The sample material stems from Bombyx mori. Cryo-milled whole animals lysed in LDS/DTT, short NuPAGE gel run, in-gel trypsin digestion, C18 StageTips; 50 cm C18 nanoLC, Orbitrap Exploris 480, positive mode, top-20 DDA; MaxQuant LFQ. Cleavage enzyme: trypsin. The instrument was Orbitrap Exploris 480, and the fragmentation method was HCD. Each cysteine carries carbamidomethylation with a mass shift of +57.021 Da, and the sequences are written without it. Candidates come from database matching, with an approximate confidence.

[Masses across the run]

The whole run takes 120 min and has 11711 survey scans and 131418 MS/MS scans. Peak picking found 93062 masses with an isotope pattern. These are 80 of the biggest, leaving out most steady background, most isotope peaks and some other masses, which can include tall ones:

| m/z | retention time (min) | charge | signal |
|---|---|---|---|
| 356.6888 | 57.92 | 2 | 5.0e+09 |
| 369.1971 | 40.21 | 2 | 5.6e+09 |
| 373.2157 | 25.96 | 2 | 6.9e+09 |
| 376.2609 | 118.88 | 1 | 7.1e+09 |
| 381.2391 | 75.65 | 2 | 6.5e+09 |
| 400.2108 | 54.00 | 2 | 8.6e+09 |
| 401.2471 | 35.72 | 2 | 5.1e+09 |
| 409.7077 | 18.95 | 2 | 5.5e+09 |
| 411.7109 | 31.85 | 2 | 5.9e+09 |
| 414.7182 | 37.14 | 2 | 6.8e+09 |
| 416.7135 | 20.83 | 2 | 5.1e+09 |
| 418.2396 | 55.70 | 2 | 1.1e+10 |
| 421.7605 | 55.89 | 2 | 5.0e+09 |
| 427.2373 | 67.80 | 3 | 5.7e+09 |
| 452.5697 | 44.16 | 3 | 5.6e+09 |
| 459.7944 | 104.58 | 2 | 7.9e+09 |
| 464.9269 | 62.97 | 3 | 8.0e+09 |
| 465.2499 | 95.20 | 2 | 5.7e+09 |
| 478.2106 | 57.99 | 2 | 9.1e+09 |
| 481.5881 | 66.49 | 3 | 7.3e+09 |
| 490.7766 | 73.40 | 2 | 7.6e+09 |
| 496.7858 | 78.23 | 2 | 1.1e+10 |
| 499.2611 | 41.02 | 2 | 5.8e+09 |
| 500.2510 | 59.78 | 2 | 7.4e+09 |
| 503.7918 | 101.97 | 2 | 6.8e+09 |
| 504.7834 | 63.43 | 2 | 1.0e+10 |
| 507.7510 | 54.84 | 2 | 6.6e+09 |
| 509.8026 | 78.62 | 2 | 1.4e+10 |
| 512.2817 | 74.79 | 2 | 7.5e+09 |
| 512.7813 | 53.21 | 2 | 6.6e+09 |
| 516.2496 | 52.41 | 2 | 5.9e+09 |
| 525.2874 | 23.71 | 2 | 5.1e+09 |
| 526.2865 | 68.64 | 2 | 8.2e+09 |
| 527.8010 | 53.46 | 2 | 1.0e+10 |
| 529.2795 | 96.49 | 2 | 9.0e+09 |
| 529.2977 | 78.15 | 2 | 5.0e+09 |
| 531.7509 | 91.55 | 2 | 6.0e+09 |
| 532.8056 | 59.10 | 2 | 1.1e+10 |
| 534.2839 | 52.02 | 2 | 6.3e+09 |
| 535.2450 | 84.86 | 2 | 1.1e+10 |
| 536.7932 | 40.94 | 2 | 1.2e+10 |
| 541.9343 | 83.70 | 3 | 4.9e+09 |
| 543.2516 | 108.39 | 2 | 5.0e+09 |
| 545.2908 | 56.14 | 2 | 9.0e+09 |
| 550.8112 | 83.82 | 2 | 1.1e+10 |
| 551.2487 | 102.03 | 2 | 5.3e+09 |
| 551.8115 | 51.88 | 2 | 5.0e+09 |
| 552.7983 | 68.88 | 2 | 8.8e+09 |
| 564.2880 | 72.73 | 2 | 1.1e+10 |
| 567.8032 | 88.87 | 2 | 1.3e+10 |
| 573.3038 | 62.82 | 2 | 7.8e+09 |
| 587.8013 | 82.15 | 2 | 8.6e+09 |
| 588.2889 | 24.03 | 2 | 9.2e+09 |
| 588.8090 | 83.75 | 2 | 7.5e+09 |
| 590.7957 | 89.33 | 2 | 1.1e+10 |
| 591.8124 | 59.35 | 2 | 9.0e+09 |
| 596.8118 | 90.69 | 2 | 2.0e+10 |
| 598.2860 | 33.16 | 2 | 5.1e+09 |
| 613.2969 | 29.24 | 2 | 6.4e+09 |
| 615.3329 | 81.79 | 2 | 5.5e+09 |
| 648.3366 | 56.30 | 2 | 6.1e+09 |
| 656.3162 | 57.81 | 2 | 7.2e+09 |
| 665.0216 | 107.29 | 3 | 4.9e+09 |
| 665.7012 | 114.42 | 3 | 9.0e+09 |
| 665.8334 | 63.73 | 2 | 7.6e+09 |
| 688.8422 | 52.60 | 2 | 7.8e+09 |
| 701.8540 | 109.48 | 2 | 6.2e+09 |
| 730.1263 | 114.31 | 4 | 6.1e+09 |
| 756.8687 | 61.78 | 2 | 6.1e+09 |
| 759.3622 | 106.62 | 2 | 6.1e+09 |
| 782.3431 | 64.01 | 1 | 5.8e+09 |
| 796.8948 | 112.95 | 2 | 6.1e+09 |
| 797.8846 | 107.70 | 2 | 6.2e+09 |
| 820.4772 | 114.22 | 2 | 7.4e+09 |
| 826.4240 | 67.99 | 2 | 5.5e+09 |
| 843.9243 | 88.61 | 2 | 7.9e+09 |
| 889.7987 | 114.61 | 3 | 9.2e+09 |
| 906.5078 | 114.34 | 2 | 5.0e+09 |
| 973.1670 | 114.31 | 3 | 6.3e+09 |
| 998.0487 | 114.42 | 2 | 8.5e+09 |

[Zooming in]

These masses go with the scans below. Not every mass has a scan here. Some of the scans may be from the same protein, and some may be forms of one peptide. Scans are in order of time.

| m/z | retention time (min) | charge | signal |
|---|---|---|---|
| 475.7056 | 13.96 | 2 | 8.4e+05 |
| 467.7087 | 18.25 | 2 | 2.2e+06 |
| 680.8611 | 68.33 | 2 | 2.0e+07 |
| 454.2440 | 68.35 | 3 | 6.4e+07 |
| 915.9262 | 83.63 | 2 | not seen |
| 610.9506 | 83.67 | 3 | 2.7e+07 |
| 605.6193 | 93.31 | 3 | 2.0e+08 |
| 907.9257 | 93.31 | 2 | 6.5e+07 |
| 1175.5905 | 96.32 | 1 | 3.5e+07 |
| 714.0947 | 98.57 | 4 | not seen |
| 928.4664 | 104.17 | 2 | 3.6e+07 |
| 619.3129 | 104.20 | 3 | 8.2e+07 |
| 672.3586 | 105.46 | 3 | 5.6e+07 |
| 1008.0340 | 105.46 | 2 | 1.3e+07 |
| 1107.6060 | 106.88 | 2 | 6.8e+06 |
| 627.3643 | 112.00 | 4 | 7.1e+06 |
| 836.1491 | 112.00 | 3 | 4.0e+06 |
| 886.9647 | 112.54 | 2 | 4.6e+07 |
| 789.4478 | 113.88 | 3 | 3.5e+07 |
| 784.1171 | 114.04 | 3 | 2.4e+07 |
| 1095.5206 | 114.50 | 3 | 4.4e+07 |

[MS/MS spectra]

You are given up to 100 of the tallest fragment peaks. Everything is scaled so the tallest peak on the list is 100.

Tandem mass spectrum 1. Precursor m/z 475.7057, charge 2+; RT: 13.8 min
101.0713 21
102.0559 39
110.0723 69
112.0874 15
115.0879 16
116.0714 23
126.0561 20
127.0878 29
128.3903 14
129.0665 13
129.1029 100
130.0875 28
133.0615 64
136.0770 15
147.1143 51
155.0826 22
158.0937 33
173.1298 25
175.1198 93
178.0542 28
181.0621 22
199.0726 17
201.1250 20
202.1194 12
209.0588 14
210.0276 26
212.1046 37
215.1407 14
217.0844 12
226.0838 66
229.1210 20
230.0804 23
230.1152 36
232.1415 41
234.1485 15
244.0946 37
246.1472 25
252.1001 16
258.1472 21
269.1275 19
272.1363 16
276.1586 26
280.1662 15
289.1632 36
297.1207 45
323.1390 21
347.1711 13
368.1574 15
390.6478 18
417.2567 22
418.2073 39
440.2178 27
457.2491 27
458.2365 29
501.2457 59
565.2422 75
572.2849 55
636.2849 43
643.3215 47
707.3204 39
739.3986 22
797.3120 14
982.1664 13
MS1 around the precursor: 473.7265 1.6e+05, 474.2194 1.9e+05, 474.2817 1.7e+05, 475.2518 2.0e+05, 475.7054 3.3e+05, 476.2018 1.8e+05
Ranked matches:
1. ENAAM(+15.99)ENR (0.99)
Peak labels: 175.1198 [y1], 289.1632 [y2], 418.2073 [y3], 565.2422 [y4], 636.2849 [y5], 707.3204 [y6], 244.0946 [b2], 158.0937 [y1-NH3], 272.1363 [y2-NH3], 501.2457 [y4-CH4SO], 572.2849 [y5-CH4SO], 643.3215 [y6-CH4SO], 226.0838 [b2-H2O], 297.1207 [b3-H2O], 368.1574 [b4-H2O], 102.0559 [a1], 112.0874 [imm. R-NH3]

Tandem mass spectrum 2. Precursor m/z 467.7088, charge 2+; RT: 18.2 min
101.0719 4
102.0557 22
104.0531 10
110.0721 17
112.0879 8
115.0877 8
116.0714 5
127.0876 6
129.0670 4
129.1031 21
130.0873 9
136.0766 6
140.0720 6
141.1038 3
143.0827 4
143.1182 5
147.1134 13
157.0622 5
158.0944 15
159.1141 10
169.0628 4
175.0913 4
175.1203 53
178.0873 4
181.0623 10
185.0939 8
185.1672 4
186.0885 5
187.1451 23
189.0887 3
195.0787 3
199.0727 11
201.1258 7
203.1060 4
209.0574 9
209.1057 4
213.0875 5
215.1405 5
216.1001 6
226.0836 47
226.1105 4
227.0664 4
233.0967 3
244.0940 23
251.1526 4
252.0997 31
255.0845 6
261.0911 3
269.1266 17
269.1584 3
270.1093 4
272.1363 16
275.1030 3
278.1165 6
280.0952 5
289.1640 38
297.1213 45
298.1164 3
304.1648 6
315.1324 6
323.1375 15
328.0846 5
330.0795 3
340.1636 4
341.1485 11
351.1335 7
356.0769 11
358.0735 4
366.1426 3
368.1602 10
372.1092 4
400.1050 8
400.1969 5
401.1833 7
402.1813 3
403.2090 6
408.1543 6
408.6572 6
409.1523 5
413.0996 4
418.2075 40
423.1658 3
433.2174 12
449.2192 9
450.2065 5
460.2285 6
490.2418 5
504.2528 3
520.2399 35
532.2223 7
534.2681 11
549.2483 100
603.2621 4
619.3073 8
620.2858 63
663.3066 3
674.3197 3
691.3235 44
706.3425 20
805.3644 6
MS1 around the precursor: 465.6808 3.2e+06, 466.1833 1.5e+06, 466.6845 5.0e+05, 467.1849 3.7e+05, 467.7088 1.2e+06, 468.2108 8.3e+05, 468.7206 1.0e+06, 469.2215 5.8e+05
Against scan 1, this peptide measures about 15.99 Da lighter. Shared peaks include scan 1's b2, y1, y2 and y3. Moved by the same mass: scan 1's y4 to 549.2483, y5 to 620.2858, y6 to 691.3235.
Ranked matches:
1. ENAAMENR (0.99)
Peak labels: 175.1203 [y1], 289.1640 [y2], 418.2075 [y3], 549.2483 [y4], 620.2858 [y5], 691.3235 [y6], 805.3644 [y7], 244.0940 [b2], 315.1324 [b3], 158.0944 [y1-NH3], 272.1363 [y2-NH3], 400.1969 [y3-H2O], 401.1833 [y3-NH3], 532.2223 [y4-NH3], 603.2621 [y5-NH3], 226.0836 [b2-H2O], 227.0664 [b2-NH3], 297.1213 [b3-H2O], 368.1602 [b4-H2O], 102.0557 [a1], 216.1001 [a2], 115.0877 [internal AA-CO], 143.0827 [internal AA], 186.0885 [internal NA], 233.0967 [internal ME-CO], 261.0911 [internal ME], 104.0531 [imm. M], 112.0879 [imm. R-NH3]

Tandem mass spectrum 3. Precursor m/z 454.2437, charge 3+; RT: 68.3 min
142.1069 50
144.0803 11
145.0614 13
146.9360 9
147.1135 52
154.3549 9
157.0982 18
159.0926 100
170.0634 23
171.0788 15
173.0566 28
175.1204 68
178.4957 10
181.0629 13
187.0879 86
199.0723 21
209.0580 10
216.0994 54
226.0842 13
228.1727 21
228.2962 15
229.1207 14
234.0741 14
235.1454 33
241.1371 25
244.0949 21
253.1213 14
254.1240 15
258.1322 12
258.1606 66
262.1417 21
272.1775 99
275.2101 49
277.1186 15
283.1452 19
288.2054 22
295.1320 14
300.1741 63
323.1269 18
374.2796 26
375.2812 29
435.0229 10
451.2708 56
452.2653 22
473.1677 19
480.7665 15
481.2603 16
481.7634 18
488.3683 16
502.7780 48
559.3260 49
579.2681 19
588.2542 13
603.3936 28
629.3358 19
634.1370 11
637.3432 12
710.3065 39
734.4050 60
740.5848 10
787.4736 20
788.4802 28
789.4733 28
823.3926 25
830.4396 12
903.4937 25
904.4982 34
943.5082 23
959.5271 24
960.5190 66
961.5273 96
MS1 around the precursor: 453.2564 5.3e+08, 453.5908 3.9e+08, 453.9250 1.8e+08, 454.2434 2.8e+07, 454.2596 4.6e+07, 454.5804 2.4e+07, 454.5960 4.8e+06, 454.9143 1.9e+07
Ranked matches:
1. NELNRPWYIR (0.99)
Peak labels: 175.1204 [y1], 288.2054 [y2], 451.2708 [y3], 734.4050 [y5], 502.7780 [y7++], 559.3260 [y8++], 244.0949 [b2], 226.0842 [b2-H2O], 216.0994 [a2], 159.0926 [imm. W]

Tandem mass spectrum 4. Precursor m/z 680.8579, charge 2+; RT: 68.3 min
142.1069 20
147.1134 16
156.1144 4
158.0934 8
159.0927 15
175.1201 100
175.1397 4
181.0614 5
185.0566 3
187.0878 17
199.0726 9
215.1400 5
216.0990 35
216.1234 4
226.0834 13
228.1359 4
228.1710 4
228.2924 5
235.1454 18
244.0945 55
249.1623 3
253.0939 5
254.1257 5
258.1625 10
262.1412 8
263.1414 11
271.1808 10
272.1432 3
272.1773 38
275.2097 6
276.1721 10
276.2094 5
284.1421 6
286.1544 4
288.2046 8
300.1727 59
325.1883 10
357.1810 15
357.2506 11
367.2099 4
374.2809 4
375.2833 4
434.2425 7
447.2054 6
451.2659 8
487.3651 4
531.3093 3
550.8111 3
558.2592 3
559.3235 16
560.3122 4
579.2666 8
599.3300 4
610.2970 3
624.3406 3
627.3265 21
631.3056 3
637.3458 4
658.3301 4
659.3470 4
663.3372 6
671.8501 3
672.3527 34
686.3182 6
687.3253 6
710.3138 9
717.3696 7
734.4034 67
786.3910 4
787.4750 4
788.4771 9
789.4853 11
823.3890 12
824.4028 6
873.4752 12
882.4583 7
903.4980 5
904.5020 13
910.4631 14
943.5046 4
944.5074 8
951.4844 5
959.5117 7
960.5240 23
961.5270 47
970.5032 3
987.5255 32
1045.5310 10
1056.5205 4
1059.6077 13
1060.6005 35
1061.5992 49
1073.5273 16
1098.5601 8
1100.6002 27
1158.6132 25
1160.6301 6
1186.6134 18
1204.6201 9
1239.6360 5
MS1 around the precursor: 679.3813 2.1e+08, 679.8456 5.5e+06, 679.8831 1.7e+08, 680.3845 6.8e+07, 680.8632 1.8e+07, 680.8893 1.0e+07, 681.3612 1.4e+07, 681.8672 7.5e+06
The same neutral mass as scan 3, in a different charge state and at about the same time. Recurring here: that scan's b2, y1, y2, y3, y5 and y8++.
Ranked matches:
1. NELNRPWYIR (0.90)
Peak labels: 175.1201 [y1], 288.2046 [y2], 451.2659 [y3], 637.3458 [y4], 734.4034 [y5], 559.3235 [y8++], 244.0945 [b2], 357.1810 [b3], 627.3265 [b5], 910.4631 [b7], 1073.5273 [b8], 1186.6134 [b9], 158.0934 [y1-NH3], 271.1808 [y2-NH3], 434.2425 [y3-NH3], 717.3696 [y5-NH3], 873.4752 [y6-NH3], 987.5255 [y7-NH3], 1100.6002 [y8-NH3], 550.8111 [y8-NH3++], 226.0834 [b2-H2O], 610.2970 [b5-NH3], 216.0990 [a2], 599.3300 [a5], 1045.5310 [a8], 1158.6132 [a9], 671.8501 [p-H2O++], 672.3527 [p-NH3++], 228.1359 [internal LN], 284.1421 [internal PW], 447.2054 [internal PWY], 159.0927 [imm. W]
Apparently also in the isolation window: VYFKIMSTEDK (2+, m/z 680.85): 147.1134 [y1], 262.1412 [y2], 263.1414 [b2], 579.2666 [y5], 823.3890 [y7], 951.4844 [y8], 1098.5601 [y9]

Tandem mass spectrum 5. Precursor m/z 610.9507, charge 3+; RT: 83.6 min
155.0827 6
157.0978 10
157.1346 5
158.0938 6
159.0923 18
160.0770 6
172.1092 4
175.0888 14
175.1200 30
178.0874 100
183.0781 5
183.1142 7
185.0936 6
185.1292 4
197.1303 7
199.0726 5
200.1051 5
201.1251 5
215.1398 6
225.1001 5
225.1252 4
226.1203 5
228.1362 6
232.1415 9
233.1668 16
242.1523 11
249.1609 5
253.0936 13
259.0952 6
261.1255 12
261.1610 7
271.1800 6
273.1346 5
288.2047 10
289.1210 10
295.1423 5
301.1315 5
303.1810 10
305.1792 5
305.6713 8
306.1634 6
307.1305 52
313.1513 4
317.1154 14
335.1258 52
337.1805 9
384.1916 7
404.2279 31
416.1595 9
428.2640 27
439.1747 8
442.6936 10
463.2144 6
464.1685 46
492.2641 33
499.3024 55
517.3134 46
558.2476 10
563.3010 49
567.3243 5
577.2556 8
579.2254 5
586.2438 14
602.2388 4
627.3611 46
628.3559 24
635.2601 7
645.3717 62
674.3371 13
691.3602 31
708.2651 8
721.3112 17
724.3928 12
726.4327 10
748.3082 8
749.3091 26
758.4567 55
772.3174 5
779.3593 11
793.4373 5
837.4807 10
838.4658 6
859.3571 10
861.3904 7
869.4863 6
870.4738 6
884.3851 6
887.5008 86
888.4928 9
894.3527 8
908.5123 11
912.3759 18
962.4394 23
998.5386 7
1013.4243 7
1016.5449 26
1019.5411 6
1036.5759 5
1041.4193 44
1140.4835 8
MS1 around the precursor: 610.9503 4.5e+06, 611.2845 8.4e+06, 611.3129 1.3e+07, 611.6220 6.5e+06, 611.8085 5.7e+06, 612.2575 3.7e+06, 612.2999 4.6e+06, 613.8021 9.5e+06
Ranked matches:
1. FWDHYYEVQAGM(+15.99)LR (0.99)
Peak labels: 175.1200 [y1], 288.2047 [y2], 492.2641 [y4], 563.3010 [y5], 691.3602 [y6], 586.2438 [b4], 749.3091 [b5], 912.3759 [b6], 1041.4193 [b7], 1140.4835 [b8], 772.3174 [b12++], 158.0938 [y1-NH3], 271.1800 [y2-NH3], 428.2640 [y4-CH4SO], 499.3024 [y5-CH4SO], 627.3611 [y6-CH4SO], 674.3371 [y6-NH3], 726.4327 [y7-CH4SO], 894.3527 [b6-H2O], 306.1634 [a2], 558.2476 [a4], 721.3112 [a5], 1013.4243 [a7], 416.1595 [internal DHY], 439.1747 [internal WDH], 579.2254 [internal DHYY], 602.2388 [internal WDHY], 159.0923 [imm. W]

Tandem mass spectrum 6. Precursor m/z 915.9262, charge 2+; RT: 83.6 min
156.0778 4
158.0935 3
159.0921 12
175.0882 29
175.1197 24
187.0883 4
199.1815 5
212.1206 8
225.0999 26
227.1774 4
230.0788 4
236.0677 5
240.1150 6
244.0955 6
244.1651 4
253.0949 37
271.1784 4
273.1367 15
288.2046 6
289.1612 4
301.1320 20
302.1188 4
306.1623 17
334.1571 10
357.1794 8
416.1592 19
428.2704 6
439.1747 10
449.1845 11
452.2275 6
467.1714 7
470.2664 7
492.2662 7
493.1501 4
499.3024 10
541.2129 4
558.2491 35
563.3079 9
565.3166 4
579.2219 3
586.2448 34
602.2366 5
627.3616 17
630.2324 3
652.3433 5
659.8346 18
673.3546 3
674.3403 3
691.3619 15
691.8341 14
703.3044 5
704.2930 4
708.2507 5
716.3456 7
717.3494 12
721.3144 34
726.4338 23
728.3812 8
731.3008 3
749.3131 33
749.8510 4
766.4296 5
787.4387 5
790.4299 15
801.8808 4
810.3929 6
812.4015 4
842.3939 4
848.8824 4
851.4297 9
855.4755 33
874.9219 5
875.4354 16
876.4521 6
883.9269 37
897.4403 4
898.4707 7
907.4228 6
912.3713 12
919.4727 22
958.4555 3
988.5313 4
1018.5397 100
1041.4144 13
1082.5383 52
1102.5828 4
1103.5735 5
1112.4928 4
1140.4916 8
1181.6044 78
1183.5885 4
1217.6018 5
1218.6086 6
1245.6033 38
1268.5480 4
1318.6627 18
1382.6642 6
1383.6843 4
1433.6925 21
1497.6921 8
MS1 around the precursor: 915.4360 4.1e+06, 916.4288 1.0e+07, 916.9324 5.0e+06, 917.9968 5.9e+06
Same neutral mass as scan 5, in a different charge state and at about the same time. The peaks in common include that scan's b6, b7, b8, y1, y2, y4, y5 and y6.
Ranked matches:
1. FWDHYYEVQAGM(+15.99)LR (0.99)
Peak labels: 175.1197 [y1], 288.2046 [y2], 492.2662 [y4], 563.3079 [y5], 691.3619 [y6], 790.4299 [y7], 919.4727 [y8], 1082.5383 [y9], 1245.6033 [y10], 1382.6642 [y11], 691.8341 [y11++], 1497.6921 [y12], 842.3939 [y13++], 334.1571 [b2], 449.1845 [b3], 586.2448 [b4], 749.3131 [b5], 912.3713 [b6], 1041.4144 [b7], 1140.4916 [b8], 1268.5480 [b9], 158.0935 [y1-NH3], 271.1784 [y2-NH3], 499.3024 [y5-CH4SO], 627.3616 [y6-CH4SO], 674.3403 [y6-NH3], 726.4338 [y7-CH4SO], 855.4755 [y8-CH4SO], 1018.5397 [y9-CH4SO], 1181.6044 [y10-CH4SO], 1318.6627 [y11-CH4SO], 659.8346 [y11-CH4SO++], 1433.6925 [y12-CH4SO], 810.3929 [y13-CH4SO++], 731.3008 [b5-H2O], 306.1623 [a2], 558.2491 [a4], 721.3144 [a5], 1112.4928 [a8], 883.9269 [p-CH4SO++], 357.1794 [internal EVQ], 416.1592 [internal DHY], 439.1747 [internal WDH], 579.2219 [internal DHYY], 602.2366 [internal WDHY], 159.0921 [imm. W]

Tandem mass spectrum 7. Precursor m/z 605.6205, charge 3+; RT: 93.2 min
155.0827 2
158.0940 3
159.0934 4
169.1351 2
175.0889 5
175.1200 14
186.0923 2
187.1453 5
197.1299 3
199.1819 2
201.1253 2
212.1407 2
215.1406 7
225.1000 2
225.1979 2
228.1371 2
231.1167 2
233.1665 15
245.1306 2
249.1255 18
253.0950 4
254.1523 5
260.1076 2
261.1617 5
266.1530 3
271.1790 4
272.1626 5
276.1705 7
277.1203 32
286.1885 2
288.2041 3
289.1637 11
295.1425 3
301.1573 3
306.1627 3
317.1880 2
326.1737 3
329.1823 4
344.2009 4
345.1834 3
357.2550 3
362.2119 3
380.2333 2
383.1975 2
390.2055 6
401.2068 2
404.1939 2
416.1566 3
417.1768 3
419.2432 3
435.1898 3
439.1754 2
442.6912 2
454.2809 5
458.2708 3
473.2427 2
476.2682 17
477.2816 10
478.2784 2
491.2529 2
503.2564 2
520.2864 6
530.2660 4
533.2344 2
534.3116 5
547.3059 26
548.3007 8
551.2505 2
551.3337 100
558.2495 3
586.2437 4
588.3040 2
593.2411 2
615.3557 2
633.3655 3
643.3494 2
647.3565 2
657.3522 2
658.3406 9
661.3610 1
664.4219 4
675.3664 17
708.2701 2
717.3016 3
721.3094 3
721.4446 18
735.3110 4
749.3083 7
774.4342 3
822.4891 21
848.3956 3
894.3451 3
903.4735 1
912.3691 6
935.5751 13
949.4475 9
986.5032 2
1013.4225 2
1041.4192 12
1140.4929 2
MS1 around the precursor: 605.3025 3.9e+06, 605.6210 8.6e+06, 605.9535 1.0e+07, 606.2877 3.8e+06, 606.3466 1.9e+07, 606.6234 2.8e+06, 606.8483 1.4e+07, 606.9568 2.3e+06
Against scan 5, the neutral mass is about 15.99 Da lighter. Recurring here: scan 5's b4, b5, b6, b7, b8, y1 and y2. Moved by the same mass: that scan's y4 to 476.2682, y5 to 547.3059, y6 to 675.3664.
Ranked matches:
1. FWDHYYEVQAGMLR (0.99)
Peak labels: 175.1200 [y1], 288.2041 [y2], 419.2432 [y3], 476.2682 [y4], 547.3059 [y5], 675.3664 [y6], 774.4342 [y7], 903.4735 [y8], 586.2437 [b4], 749.3083 [b5], 912.3691 [b6], 1041.4192 [b7], 1140.4929 [b8], 158.0940 [y1-NH3], 271.1790 [y2-NH3], 658.3406 [y6-NH3], 306.1627 [a2], 558.2495 [a4], 721.3094 [a5], 1013.4225 [a7], 260.1076 [internal AGM], 416.1566 [internal DHY], 439.1754 [internal WDH], 593.2411 [internal HYYE], 159.0934 [imm. W]

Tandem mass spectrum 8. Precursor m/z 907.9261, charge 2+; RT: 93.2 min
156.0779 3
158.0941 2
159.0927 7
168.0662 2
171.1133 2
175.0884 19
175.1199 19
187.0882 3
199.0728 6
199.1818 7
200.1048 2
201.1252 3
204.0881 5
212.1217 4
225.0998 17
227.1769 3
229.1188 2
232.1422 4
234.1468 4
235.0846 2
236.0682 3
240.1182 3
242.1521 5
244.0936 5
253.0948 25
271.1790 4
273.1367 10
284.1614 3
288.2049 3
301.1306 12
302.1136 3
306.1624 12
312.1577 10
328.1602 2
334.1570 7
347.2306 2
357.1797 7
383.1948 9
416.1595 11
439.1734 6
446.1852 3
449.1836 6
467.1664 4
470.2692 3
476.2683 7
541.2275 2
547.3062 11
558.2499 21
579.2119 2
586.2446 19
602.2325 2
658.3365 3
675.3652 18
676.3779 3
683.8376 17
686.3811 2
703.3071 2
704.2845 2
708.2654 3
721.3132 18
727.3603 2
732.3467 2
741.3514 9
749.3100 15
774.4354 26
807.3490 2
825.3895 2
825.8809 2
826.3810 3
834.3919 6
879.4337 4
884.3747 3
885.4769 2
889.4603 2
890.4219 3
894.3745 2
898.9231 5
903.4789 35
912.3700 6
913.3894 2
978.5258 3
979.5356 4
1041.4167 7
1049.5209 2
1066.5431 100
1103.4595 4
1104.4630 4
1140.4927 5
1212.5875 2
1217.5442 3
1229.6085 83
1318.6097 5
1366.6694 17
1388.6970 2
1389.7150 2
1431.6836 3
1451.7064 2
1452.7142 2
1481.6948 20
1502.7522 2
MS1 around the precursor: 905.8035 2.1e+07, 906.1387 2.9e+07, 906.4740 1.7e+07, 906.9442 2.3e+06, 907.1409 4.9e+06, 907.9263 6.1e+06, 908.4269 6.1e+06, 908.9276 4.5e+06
The same neutral mass as scan 7, at another charge and at about the same time. Shared peaks include that scan's b8, y1, y2, y4, y5, y6, y7 and y8.
Ranked matches:
1. FWDHYYEVQAGMLR (0.99)
Peak labels: 175.1199 [y1], 288.2049 [y2], 476.2683 [y4], 547.3062 [y5], 675.3652 [y6], 774.4354 [y7], 903.4789 [y8], 1066.5431 [y9], 1229.6085 [y10], 1366.6694 [y11], 683.8376 [y11++], 1481.6948 [y12], 741.3514 [y12++], 834.3919 [y13++], 334.1570 [b2], 449.1836 [b3], 586.2446 [b4], 749.3100 [b5], 912.3700 [b6], 1041.4167 [b7], 1140.4927 [b8], 158.0941 [y1-NH3], 271.1790 [y2-NH3], 658.3365 [y6-NH3], 1049.5209 [y9-NH3], 1212.5875 [y10-NH3], 732.3467 [y12-H2O++], 825.3895 [y13-H2O++], 825.8809 [y13-NH3++], 306.1624 [a2], 558.2499 [a4], 721.3132 [a5], 884.3747 [a6], 898.9231 [p-H2O++], 200.1048 [internal QA], 201.1252 [internal EV-CO], 225.0998 [internal DH-CO], 229.1188 [internal EV], 253.0948 [internal DH], 273.1367 [internal HY-CO], 301.1306 [internal HY], 302.1136 [internal WD], 357.1797 [internal EVQ], 416.1595 [internal DHY], 439.1734 [internal WDH], 159.0927 [imm. W], 826.3810 [y13-NH3++ 13C]

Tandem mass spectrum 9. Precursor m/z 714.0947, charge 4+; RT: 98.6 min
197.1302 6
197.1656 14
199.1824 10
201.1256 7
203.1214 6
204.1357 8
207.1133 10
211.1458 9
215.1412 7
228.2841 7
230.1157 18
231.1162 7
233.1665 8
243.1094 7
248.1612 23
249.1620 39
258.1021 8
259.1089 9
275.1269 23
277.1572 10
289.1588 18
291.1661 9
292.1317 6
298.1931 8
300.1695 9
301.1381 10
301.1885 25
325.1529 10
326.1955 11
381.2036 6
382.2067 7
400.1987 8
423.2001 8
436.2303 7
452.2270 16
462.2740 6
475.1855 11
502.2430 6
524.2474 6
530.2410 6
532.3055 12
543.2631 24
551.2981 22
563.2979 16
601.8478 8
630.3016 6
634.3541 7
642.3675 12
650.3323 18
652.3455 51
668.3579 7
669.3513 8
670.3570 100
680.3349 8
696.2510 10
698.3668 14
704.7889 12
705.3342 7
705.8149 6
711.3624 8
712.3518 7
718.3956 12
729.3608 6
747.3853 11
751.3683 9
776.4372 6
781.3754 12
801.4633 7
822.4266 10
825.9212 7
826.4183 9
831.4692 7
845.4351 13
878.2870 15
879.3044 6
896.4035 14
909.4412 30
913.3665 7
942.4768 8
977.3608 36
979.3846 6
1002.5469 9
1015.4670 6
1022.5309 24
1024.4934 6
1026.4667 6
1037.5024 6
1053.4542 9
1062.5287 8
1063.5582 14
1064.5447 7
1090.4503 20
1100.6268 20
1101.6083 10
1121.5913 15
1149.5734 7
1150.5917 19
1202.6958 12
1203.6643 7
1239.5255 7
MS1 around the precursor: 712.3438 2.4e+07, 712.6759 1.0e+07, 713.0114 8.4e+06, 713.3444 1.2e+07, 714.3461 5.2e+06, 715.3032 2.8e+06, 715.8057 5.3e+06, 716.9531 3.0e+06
Ranked matches:
1. N(+0.98)GM(+15.99)FHCGGVIITQNWVISAAHCVHK (0.80)
2. N(+0.98)GMFH(+15.99)CGGVIITQNWVISAAHCVHK (0.15)
Peak labels, assuming the first: 543.2631 [y4], 680.3349 [y5], 751.3683 [y6], 909.4412 [y8], 1022.5309 [y9], 1121.5913 [y10], 711.3624 [y12++], 825.9212 [y14++], 845.4351 [y22+++], 878.2870 [b8], 977.3608 [b9], 1090.4503 [b10], 913.3665 [b9-CH4SO], 826.4183 [y14++ 13C]

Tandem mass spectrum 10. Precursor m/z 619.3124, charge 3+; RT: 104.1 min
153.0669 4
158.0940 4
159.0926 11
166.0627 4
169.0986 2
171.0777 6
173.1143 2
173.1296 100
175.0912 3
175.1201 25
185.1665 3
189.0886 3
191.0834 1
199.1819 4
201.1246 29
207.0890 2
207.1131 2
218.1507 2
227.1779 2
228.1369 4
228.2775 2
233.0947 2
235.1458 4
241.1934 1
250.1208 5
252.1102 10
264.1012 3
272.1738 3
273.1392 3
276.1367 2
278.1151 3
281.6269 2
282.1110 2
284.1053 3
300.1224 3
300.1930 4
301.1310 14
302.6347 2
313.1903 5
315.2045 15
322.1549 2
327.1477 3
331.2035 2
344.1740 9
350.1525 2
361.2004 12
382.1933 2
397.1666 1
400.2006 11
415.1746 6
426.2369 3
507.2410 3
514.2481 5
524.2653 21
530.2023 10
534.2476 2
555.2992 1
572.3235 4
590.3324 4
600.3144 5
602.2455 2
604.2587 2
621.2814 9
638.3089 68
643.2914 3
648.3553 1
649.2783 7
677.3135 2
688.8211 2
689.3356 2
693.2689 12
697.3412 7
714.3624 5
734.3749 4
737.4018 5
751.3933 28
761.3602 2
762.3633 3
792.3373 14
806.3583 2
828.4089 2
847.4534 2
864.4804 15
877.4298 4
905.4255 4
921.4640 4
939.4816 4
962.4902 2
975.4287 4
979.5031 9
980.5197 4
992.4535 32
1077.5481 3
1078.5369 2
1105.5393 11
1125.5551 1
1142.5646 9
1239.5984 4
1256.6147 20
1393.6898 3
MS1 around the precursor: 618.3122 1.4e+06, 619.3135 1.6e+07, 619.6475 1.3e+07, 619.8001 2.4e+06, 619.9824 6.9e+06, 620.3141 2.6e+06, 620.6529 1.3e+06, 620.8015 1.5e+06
Ranked matches:
1. SLVYHNYDLLNYWR (0.99)
Peak labels: 175.1201 [y1], 361.2004 [y2], 524.2653 [y3], 638.3089 [y4], 751.3933 [y5], 864.4804 [y6], 979.5031 [y7], 1142.5646 [y8], 1256.6147 [y9], 697.3412 [y10++], 828.4089 [y12++], 201.1246 [b2], 300.1930 [b3], 600.3144 [b5], 714.3624 [b6], 877.4298 [b7], 992.4535 [b8], 1105.5393 [b9], 158.0940 [y1-NH3], 344.1740 [y2-NH3], 507.2410 [y3-NH3], 621.2814 [y4-NH3], 847.4534 [y6-NH3], 1239.5984 [y9-NH3], 688.8211 [y10-NH3++], 975.4287 [b8-NH3], 173.1296 [a2], 572.3235 [a5], 1077.5481 [a9], 199.1819 [internal LL-CO], 227.1779 [internal LL], 228.1369 [internal LN], 250.1208 [internal NY-CO], 252.1102 [internal HN], 278.1151 [internal NY], 301.1310 [internal YH], 322.1549 [internal YW-CO], 350.1525 [internal YW], 400.2006 [internal VYH], 415.1746 [internal YHN], 514.2481 [internal VYHN], 530.2023 [internal HNYD], 159.0926 [imm. W]

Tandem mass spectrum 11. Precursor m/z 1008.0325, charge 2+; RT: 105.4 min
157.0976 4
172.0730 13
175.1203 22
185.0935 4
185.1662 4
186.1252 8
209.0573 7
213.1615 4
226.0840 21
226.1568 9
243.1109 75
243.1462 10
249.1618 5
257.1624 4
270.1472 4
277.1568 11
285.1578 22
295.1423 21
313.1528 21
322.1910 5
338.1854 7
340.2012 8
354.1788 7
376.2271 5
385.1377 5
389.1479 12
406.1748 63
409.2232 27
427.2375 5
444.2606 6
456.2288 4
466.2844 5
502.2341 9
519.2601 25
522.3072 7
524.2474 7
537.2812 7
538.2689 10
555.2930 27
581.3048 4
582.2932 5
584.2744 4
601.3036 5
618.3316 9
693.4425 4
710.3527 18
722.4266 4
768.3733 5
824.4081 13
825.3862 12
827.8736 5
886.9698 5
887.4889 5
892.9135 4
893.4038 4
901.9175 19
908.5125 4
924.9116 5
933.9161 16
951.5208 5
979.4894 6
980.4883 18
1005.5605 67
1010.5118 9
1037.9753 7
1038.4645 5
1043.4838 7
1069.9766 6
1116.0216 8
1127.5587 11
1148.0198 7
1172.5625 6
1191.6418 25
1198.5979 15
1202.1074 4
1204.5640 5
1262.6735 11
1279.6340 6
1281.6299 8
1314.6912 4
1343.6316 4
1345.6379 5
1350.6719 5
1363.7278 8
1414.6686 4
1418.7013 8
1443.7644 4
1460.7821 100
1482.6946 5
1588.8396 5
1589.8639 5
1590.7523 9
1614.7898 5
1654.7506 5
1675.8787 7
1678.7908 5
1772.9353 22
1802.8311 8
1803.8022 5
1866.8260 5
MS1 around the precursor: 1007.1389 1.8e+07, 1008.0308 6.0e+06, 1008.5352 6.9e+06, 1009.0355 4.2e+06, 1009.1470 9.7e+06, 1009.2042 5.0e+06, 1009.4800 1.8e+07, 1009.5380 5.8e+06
Ranked matches:
1. GGKPSQPTAWPWTVAIYR (0.99)
Peak labels: 175.1203 [y1], 338.1854 [y2], 522.3072 [y4], 722.4266 [y6], 908.5125 [y7], 1005.5605 [y8], 1191.6418 [y9], 1262.6735 [y10], 1363.7278 [y11], 1460.7821 [y12], 1588.8396 [y13], 1675.8787 [y14], 1772.9353 [y15], 886.9698 [y15++], 243.1462 [b3], 340.2012 [b4], 427.2375 [b5], 555.2930 [b6], 1010.5118 [b10], 1443.7644 [y12-NH3], 322.1910 [b4-H2O], 409.2232 [b5-H2O], 537.2812 [b6-H2O], 538.2689 [b6-NH3], 270.1472 [internal PTA], 295.1423 [internal PSQ-H2O], 313.1528 [internal PSQ], 456.2288 [internal PTAW], 582.2932 [internal PSQPTA]

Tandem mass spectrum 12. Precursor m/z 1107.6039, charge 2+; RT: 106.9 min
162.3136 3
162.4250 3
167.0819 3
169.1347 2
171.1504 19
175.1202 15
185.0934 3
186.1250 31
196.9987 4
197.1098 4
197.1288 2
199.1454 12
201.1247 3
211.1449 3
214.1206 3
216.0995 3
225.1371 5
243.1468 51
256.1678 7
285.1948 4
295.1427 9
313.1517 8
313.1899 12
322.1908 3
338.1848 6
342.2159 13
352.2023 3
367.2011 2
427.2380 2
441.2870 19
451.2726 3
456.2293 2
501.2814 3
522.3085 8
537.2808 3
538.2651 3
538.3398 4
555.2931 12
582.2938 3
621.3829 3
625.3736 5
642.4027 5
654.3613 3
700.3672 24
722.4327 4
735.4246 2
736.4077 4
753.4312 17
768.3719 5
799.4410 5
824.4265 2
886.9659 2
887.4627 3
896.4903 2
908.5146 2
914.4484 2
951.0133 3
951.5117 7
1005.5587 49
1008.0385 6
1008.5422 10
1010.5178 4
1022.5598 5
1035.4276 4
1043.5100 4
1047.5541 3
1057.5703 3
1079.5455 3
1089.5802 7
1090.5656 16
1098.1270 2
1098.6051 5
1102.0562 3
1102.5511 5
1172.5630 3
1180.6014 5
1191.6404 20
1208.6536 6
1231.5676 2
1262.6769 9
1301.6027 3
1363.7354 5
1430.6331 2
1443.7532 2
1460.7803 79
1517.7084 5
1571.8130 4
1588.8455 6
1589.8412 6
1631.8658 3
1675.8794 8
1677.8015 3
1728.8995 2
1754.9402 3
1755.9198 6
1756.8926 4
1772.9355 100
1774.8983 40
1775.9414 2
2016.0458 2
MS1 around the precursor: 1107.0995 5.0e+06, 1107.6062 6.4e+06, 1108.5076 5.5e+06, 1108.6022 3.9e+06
Ranked matches:
1. VVGGKPSQPTAWPWTVAIYR at M+1 (0.99)
Peak labels: 175.1202 [y1], 338.1848 [y2], 451.2726 [y3], 522.3085 [y4], 621.3829 [y5], 722.4327 [y6], 908.5146 [y7], 1005.5587 [y8], 1191.6404 [y9], 1262.6769 [y10], 1363.7354 [y11], 1460.7803 [y12], 1588.8455 [y13], 1675.8794 [y14], 1772.9355 [y15], 886.9659 [y15++], 951.0133 [y16++], 1008.0385 [y18++], 1057.5703 [y19++], 199.1454 [b2], 256.1678 [b3], 313.1899 [b4], 441.2870 [b5], 538.3398 [b6], 625.3736 [b7], 753.4312 [b8], 1022.5598 [b11], 1208.6536 [b12], 1443.7532 [y12-NH3], 1571.8130 [y13-NH3], 1754.9402 [y15-H2O], 1755.9198 [y15-NH3], 735.4246 [b8-H2O], 736.4077 [b8-NH3], 171.1504 [a2], 285.1948 [a4], 1098.6051 [p-NH3++], 167.0819 [internal PS-H2O], 185.0934 [internal PS], 186.1250 [internal GK], 201.1247 [internal TV], 214.1206 [internal VGG], 216.0995 [internal SQ], 243.1468 [internal GGK], 295.1427 [internal PSQ-H2O], 313.1517 [internal PSQ], 342.2159 [internal VGGK], 456.2293 [internal PTAW], 582.2938 [internal PSQPTA], 887.4627 [y15++ 13C], 951.5117 [y16++ 13C], 1008.5422 [y18++ 13C], 1589.8412 [y13 13C]

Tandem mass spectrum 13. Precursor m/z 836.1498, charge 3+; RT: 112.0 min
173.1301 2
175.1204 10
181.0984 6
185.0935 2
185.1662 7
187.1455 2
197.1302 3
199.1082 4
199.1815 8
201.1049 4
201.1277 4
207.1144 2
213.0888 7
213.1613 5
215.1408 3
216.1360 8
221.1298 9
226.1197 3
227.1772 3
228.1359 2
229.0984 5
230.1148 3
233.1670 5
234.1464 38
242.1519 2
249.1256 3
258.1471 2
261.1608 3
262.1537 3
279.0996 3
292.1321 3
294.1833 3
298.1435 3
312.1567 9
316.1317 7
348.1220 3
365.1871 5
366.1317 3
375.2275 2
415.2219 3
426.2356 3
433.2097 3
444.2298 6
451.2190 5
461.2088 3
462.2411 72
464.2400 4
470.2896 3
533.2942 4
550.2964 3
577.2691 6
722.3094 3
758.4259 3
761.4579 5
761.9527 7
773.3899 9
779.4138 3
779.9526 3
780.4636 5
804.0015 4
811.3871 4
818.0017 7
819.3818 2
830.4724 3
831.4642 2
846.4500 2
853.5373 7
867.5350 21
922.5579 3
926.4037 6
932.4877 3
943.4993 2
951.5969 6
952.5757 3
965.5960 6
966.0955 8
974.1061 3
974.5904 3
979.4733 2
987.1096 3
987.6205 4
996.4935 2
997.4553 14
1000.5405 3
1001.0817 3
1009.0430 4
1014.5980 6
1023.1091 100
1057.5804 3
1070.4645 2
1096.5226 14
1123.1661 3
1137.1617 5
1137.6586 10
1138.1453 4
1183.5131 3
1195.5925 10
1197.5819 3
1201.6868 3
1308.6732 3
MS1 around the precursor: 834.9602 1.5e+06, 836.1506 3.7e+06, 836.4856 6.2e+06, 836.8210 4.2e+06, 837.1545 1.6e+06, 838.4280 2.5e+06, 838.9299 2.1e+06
Ranked matches:
1. RETGLIIRPPFIQIVPVDPMSK (0.90)
Peak labels: 234.1464 [y2], 365.1871 [y3], 462.2411 [y4], 577.2691 [y5], 773.3899 [y7], 470.2896 [b8++], 761.4579 [b13++], 818.0017 [b14++], 867.5350 [b15++], 965.5960 [b17++], 1023.1091 [b18++], 1137.1617 [b20++], 216.1360 [y2-H2O], 444.2298 [y4-H2O], 922.5579 [b8-NH3], 1014.5980 [b18-NH3++], 830.4724 [p-NH3+++], 185.0935 [internal DP-CO], 185.1662 [internal IV-CO], 197.1302 [internal VP], 199.1815 [internal LI-CO], 213.0888 [internal DP], 213.1613 [internal IV], 227.1772 [internal LI], 233.1670 [internal FI-CO], 242.1519 [internal IQ], 261.1608 [internal FI], 312.1567 [internal PVD], 761.9527 [b13++ 13C], 966.0955 [b17++ 13C], 1137.6586 [b20++ 13C]

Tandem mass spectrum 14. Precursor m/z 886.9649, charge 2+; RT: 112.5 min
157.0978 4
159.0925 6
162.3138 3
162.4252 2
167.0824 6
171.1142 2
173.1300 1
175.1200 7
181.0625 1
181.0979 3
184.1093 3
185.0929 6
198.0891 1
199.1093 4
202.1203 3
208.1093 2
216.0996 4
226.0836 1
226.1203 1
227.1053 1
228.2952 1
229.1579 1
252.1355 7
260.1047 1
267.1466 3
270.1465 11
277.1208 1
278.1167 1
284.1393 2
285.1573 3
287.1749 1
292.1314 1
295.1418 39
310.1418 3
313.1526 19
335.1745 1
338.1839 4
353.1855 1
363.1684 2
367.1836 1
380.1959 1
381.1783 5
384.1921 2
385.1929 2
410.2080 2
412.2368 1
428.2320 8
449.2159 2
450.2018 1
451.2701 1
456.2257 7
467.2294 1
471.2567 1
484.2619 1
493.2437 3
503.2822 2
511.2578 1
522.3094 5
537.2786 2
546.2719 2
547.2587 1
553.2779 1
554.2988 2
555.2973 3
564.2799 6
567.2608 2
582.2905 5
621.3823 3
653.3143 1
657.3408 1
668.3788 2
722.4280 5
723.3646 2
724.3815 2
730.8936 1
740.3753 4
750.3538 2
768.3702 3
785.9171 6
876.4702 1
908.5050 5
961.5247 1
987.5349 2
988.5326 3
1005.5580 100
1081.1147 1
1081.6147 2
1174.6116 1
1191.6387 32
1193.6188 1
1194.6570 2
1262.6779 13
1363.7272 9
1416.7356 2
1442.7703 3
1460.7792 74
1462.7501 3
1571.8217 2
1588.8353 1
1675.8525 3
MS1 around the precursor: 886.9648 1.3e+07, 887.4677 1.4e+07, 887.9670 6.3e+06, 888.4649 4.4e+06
Relative to scan 11, this peptide measures about 242.14 Da lighter. The peaks in common include that scan's y7, y8, y9, y10, y11, y12, y13 and y14. Moved by the same mass: that scan's b6 to 313.1526 (b3 here), b10 to 768.3702 (b7 here).
Ranked matches:
1. PSQPTAWPWTVAIYR (0.99)
Peak labels: 175.1200 [y1], 338.1839 [y2], 451.2701 [y3], 522.3094 [y4], 621.3823 [y5], 722.4280 [y6], 908.5050 [y7], 1005.5580 [y8], 503.2822 [y8++], 1191.6387 [y9], 1262.6779 [y10], 1363.7272 [y11], 1460.7792 [y12], 730.8936 [y12++], 1588.8353 [y13], 1675.8525 [y14], 185.0929 [b2], 313.1526 [b3], 410.2080 [b4], 511.2578 [b5], 582.2905 [b6], 768.3702 [b7], 988.5326 [y8-NH3], 1174.6116 [y9-NH3], 1442.7703 [y12-H2O], 1571.8217 [y13-NH3], 785.9171 [y13-H2O++], 167.0824 [b2-H2O], 295.1418 [b3-H2O], 493.2437 [b5-H2O], 564.2799 [b6-H2O], 750.3538 [b7-H2O], 157.0978 [a2], 285.1573 [a3], 554.2988 [a6], 740.3753 [a7], 171.1142 [internal VA], 181.0979 [internal PT-H2O], 198.0891 [internal SQ-H2O], 199.1093 [internal PT], 216.0996 [internal SQ], 226.1203 [internal QP], 252.1355 [internal PTA-H2O], 270.1465 [internal PTA], 284.1393 [internal WP], 385.1929 [internal PWT], 456.2257 [internal PTAW], 484.2619 [internal PWTV], 553.2779 [internal PTAWP], 555.2973 [internal PWTVA], 668.3788 [internal PWTVAI], 159.0925 [imm. W]

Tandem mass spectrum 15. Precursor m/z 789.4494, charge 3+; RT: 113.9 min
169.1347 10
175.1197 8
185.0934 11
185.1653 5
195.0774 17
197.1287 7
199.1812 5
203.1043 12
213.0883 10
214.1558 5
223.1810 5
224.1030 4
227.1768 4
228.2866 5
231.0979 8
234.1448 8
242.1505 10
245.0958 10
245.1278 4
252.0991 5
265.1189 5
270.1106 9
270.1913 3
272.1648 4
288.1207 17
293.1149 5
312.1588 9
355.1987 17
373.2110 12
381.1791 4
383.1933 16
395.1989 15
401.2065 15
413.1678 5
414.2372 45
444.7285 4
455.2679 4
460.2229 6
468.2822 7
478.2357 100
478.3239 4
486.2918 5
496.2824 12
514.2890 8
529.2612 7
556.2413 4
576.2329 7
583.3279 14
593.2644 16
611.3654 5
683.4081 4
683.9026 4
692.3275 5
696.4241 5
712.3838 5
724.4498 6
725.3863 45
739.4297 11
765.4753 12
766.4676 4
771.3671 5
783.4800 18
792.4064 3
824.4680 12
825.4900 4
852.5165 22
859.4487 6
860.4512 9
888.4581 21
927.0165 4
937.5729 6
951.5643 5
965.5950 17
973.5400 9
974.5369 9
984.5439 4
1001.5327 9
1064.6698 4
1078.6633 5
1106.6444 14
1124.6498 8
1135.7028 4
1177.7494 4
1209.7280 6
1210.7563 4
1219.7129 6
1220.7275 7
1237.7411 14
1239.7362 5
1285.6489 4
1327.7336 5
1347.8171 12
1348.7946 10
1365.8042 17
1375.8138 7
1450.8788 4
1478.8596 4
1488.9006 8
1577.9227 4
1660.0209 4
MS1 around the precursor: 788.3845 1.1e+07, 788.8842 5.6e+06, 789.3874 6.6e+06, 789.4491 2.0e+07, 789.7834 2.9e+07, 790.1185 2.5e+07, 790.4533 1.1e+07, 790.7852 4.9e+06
Ranked matches:
1. ETGLIIRPPFIQIVPVDPM(+15.99)SK (0.99)
Peak labels: 234.1448 [y2], 381.1791 [y3], 478.2357 [y4], 593.2644 [y5], 692.3275 [y6], 395.1989 [y7++], 888.4581 [y8], 444.7285 [y8++], 1001.5327 [y9], 927.0165 [y16++], 231.0979 [b2], 288.1207 [b3], 401.2065 [b4], 514.2890 [b5], 783.4800 [b7], 1124.6498 [b10], 1237.7411 [b11], 1365.8042 [b12], 683.4081 [b12++], 1478.8596 [b13], 1577.9227 [b14], 414.2372 [y4-CH4SO], 460.2229 [y4-H2O], 529.2612 [y5-CH4SO], 576.2329 [y5-NH3], 725.3863 [y7-CH4SO], 771.3671 [y7-H2O], 213.0883 [b2-H2O], 270.1106 [b3-H2O], 383.1933 [b4-H2O], 496.2824 [b5-H2O], 765.4753 [b7-H2O], 1106.6444 [b10-H2O], 1219.7129 [b11-H2O], 1220.7275 [b11-NH3], 203.1043 [a2], 373.2110 [a4], 486.2918 [a5], 1450.8788 [a13], 169.1347 [internal VP-CO], 197.1287 [internal VP], 199.1812 [internal LI-CO], 214.1558 [internal IQ-CO], 227.1768 [internal LI], 242.1505 [internal IQ], 245.0958 [internal PM(+15.99)], 245.1278 [internal PF], 270.1913 [internal IR], 312.1588 [internal PVD], 455.2679 [internal PPFI], 556.2413 [internal PVDPM(+15.99)], 583.3279 [internal PPFIQ]

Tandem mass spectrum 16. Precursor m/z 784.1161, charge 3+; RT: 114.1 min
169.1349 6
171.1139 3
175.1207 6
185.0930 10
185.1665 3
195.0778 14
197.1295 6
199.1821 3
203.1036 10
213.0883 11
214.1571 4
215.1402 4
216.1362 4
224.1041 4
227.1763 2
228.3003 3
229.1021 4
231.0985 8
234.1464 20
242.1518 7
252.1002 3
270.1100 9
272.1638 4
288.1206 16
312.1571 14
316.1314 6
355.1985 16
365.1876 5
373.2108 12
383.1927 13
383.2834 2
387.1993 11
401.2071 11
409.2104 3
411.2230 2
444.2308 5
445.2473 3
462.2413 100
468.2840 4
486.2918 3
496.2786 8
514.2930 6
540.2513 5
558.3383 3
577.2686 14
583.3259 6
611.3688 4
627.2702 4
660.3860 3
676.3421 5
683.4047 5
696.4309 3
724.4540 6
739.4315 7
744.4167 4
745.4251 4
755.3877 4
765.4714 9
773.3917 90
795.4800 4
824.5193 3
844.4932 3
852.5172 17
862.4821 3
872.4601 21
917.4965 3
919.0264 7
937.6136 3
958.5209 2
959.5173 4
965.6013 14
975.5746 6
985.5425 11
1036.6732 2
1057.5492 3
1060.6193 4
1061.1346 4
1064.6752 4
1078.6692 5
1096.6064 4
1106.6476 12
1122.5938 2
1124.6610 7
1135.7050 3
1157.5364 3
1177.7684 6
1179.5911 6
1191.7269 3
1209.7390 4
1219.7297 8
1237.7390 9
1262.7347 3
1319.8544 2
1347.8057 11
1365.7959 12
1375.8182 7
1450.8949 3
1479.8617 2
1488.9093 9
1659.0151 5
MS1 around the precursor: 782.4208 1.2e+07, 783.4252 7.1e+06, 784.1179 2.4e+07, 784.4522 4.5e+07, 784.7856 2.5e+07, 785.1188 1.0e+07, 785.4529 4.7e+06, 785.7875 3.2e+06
Compared with scan 15, the neutral mass is about 16.00 Da lighter. Recurring here: scan 15's b3, b4, b5, b10, b11, b12, b12++ and y2. Shifted by that mass, divided by the ion's charge: scan 15's y3 to 365.1876, y4 to 462.2413, y5 to 577.2686, y6 to 676.3421, y7++ to 387.1993.
Ranked matches:
1. ETGLIIRPPFIQIVPVDPMSK (0.99)
Peak labels: 234.1464 [y2], 365.1876 [y3], 462.2413 [y4], 577.2686 [y5], 676.3421 [y6], 773.3917 [y7], 387.1993 [y7++], 872.4601 [y8], 985.5425 [y9], 862.4821 [y15++], 919.0264 [y16++], 975.5746 [y17++], 1060.6193 [y19++], 231.0985 [b2], 288.1206 [b3], 401.2071 [b4], 514.2930 [b5], 1124.6610 [b10], 1237.7390 [b11], 1365.7959 [b12], 683.4047 [b12++], 216.1362 [y2-H2O], 444.2308 [y4-H2O], 755.3877 [y7-H2O], 213.0883 [b2-H2O], 270.1100 [b3-H2O], 383.1927 [b4-H2O], 496.2786 [b5-H2O], 765.4714 [b7-H2O], 1106.6476 [b10-H2O], 1219.7297 [b11-H2O], 1347.8057 [b12-H2O], 203.1036 [a2], 373.2108 [a4], 486.2918 [a5], 1209.7390 [a11], 169.1349 [internal VP-CO], 171.1139 [internal GL], 197.1295 [internal VP], 199.1821 [internal LI-CO], 214.1571 [internal IQ-CO], 227.1763 [internal LI], 229.1021 [internal PM], 242.1518 [internal IQ], 272.1638 [internal TGL], 312.1571 [internal PVD], 409.2104 [internal PVDP], 540.2513 [internal PVDPM], 583.3259 [internal PPFIQ]

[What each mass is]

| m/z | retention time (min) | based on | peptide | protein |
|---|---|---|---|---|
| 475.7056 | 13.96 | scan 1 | ENAAM(+15.99)ENR | Serine protease nudel (A0A8R2C6P3) |
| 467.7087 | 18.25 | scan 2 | ENAAMENR | Serine protease nudel (A0A8R2C6P3) |
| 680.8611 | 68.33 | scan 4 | NELNRPWYIR | Serine protease nudel (A0A8R2C6P3) |
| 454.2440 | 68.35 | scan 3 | NELNRPWYIR | Serine protease nudel (A0A8R2C6P3) |
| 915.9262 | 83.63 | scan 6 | FWDHYYEVQAGM(+15.99)LR | Serine protease nudel (A0A8R2C6P3) |
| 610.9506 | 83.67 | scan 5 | FWDHYYEVQAGM(+15.99)LR | Serine protease nudel (A0A8R2C6P3) |
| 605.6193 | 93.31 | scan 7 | FWDHYYEVQAGMLR | Serine protease nudel (A0A8R2C6P3) |
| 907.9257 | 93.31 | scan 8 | FWDHYYEVQAGMLR | Serine protease nudel (A0A8R2C6P3) |
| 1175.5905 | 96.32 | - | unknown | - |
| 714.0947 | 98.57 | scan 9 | N(+0.98)GM(+15.99)FHCGGVIITQNWVISAAHCVHK (site uncertain) | Serine protease nudel (A0A8R2C6P3) |
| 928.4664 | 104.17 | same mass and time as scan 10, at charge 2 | SLVYHNYDLLNYWR | Serine protease nudel (A0A8R2C6P3) |
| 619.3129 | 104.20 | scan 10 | SLVYHNYDLLNYWR | Serine protease nudel (A0A8R2C6P3) |
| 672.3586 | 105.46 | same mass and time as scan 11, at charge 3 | GGKPSQPTAWPWTVAIYR | Serine protease nudel (A0A8R2C6P3) |
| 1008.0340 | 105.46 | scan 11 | GGKPSQPTAWPWTVAIYR | Serine protease nudel (A0A8R2C6P3) |
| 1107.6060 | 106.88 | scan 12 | VVGGKPSQPTAWPWTVAIYR at M+1 | Serine protease nudel (A0A8R2C6P3) |
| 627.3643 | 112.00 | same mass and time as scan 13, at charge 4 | RETGLIIRPPFIQIVPVDPMSK | Serine protease nudel (A0A8R2C6P3) |
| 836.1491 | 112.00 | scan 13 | RETGLIIRPPFIQIVPVDPMSK | Serine protease nudel (A0A8R2C6P3) |
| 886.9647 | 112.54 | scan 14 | PSQPTAWPWTVAIYR | Serine protease nudel (A0A8R2C6P3) |
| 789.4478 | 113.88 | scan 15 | ETGLIIRPPFIQIVPVDPM(+15.99)SK | Serine protease nudel (A0A8R2C6P3) |
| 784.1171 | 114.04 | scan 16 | ETGLIIRPPFIQIVPVDPMSK | Serine protease nudel (A0A8R2C6P3) |
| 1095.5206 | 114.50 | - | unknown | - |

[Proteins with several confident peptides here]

- Scans 1, 2, 3, 4, 5, 6, 7, 8, 9, 10, 11, 12, 13, 14, 15 and 16: 10 peptides of Serine protease nudel (692672, A0A8R2C6P3). These scans cover residues 501-522, 568-575, 602-615, 618-627 and 635-693 of its 2014 residues.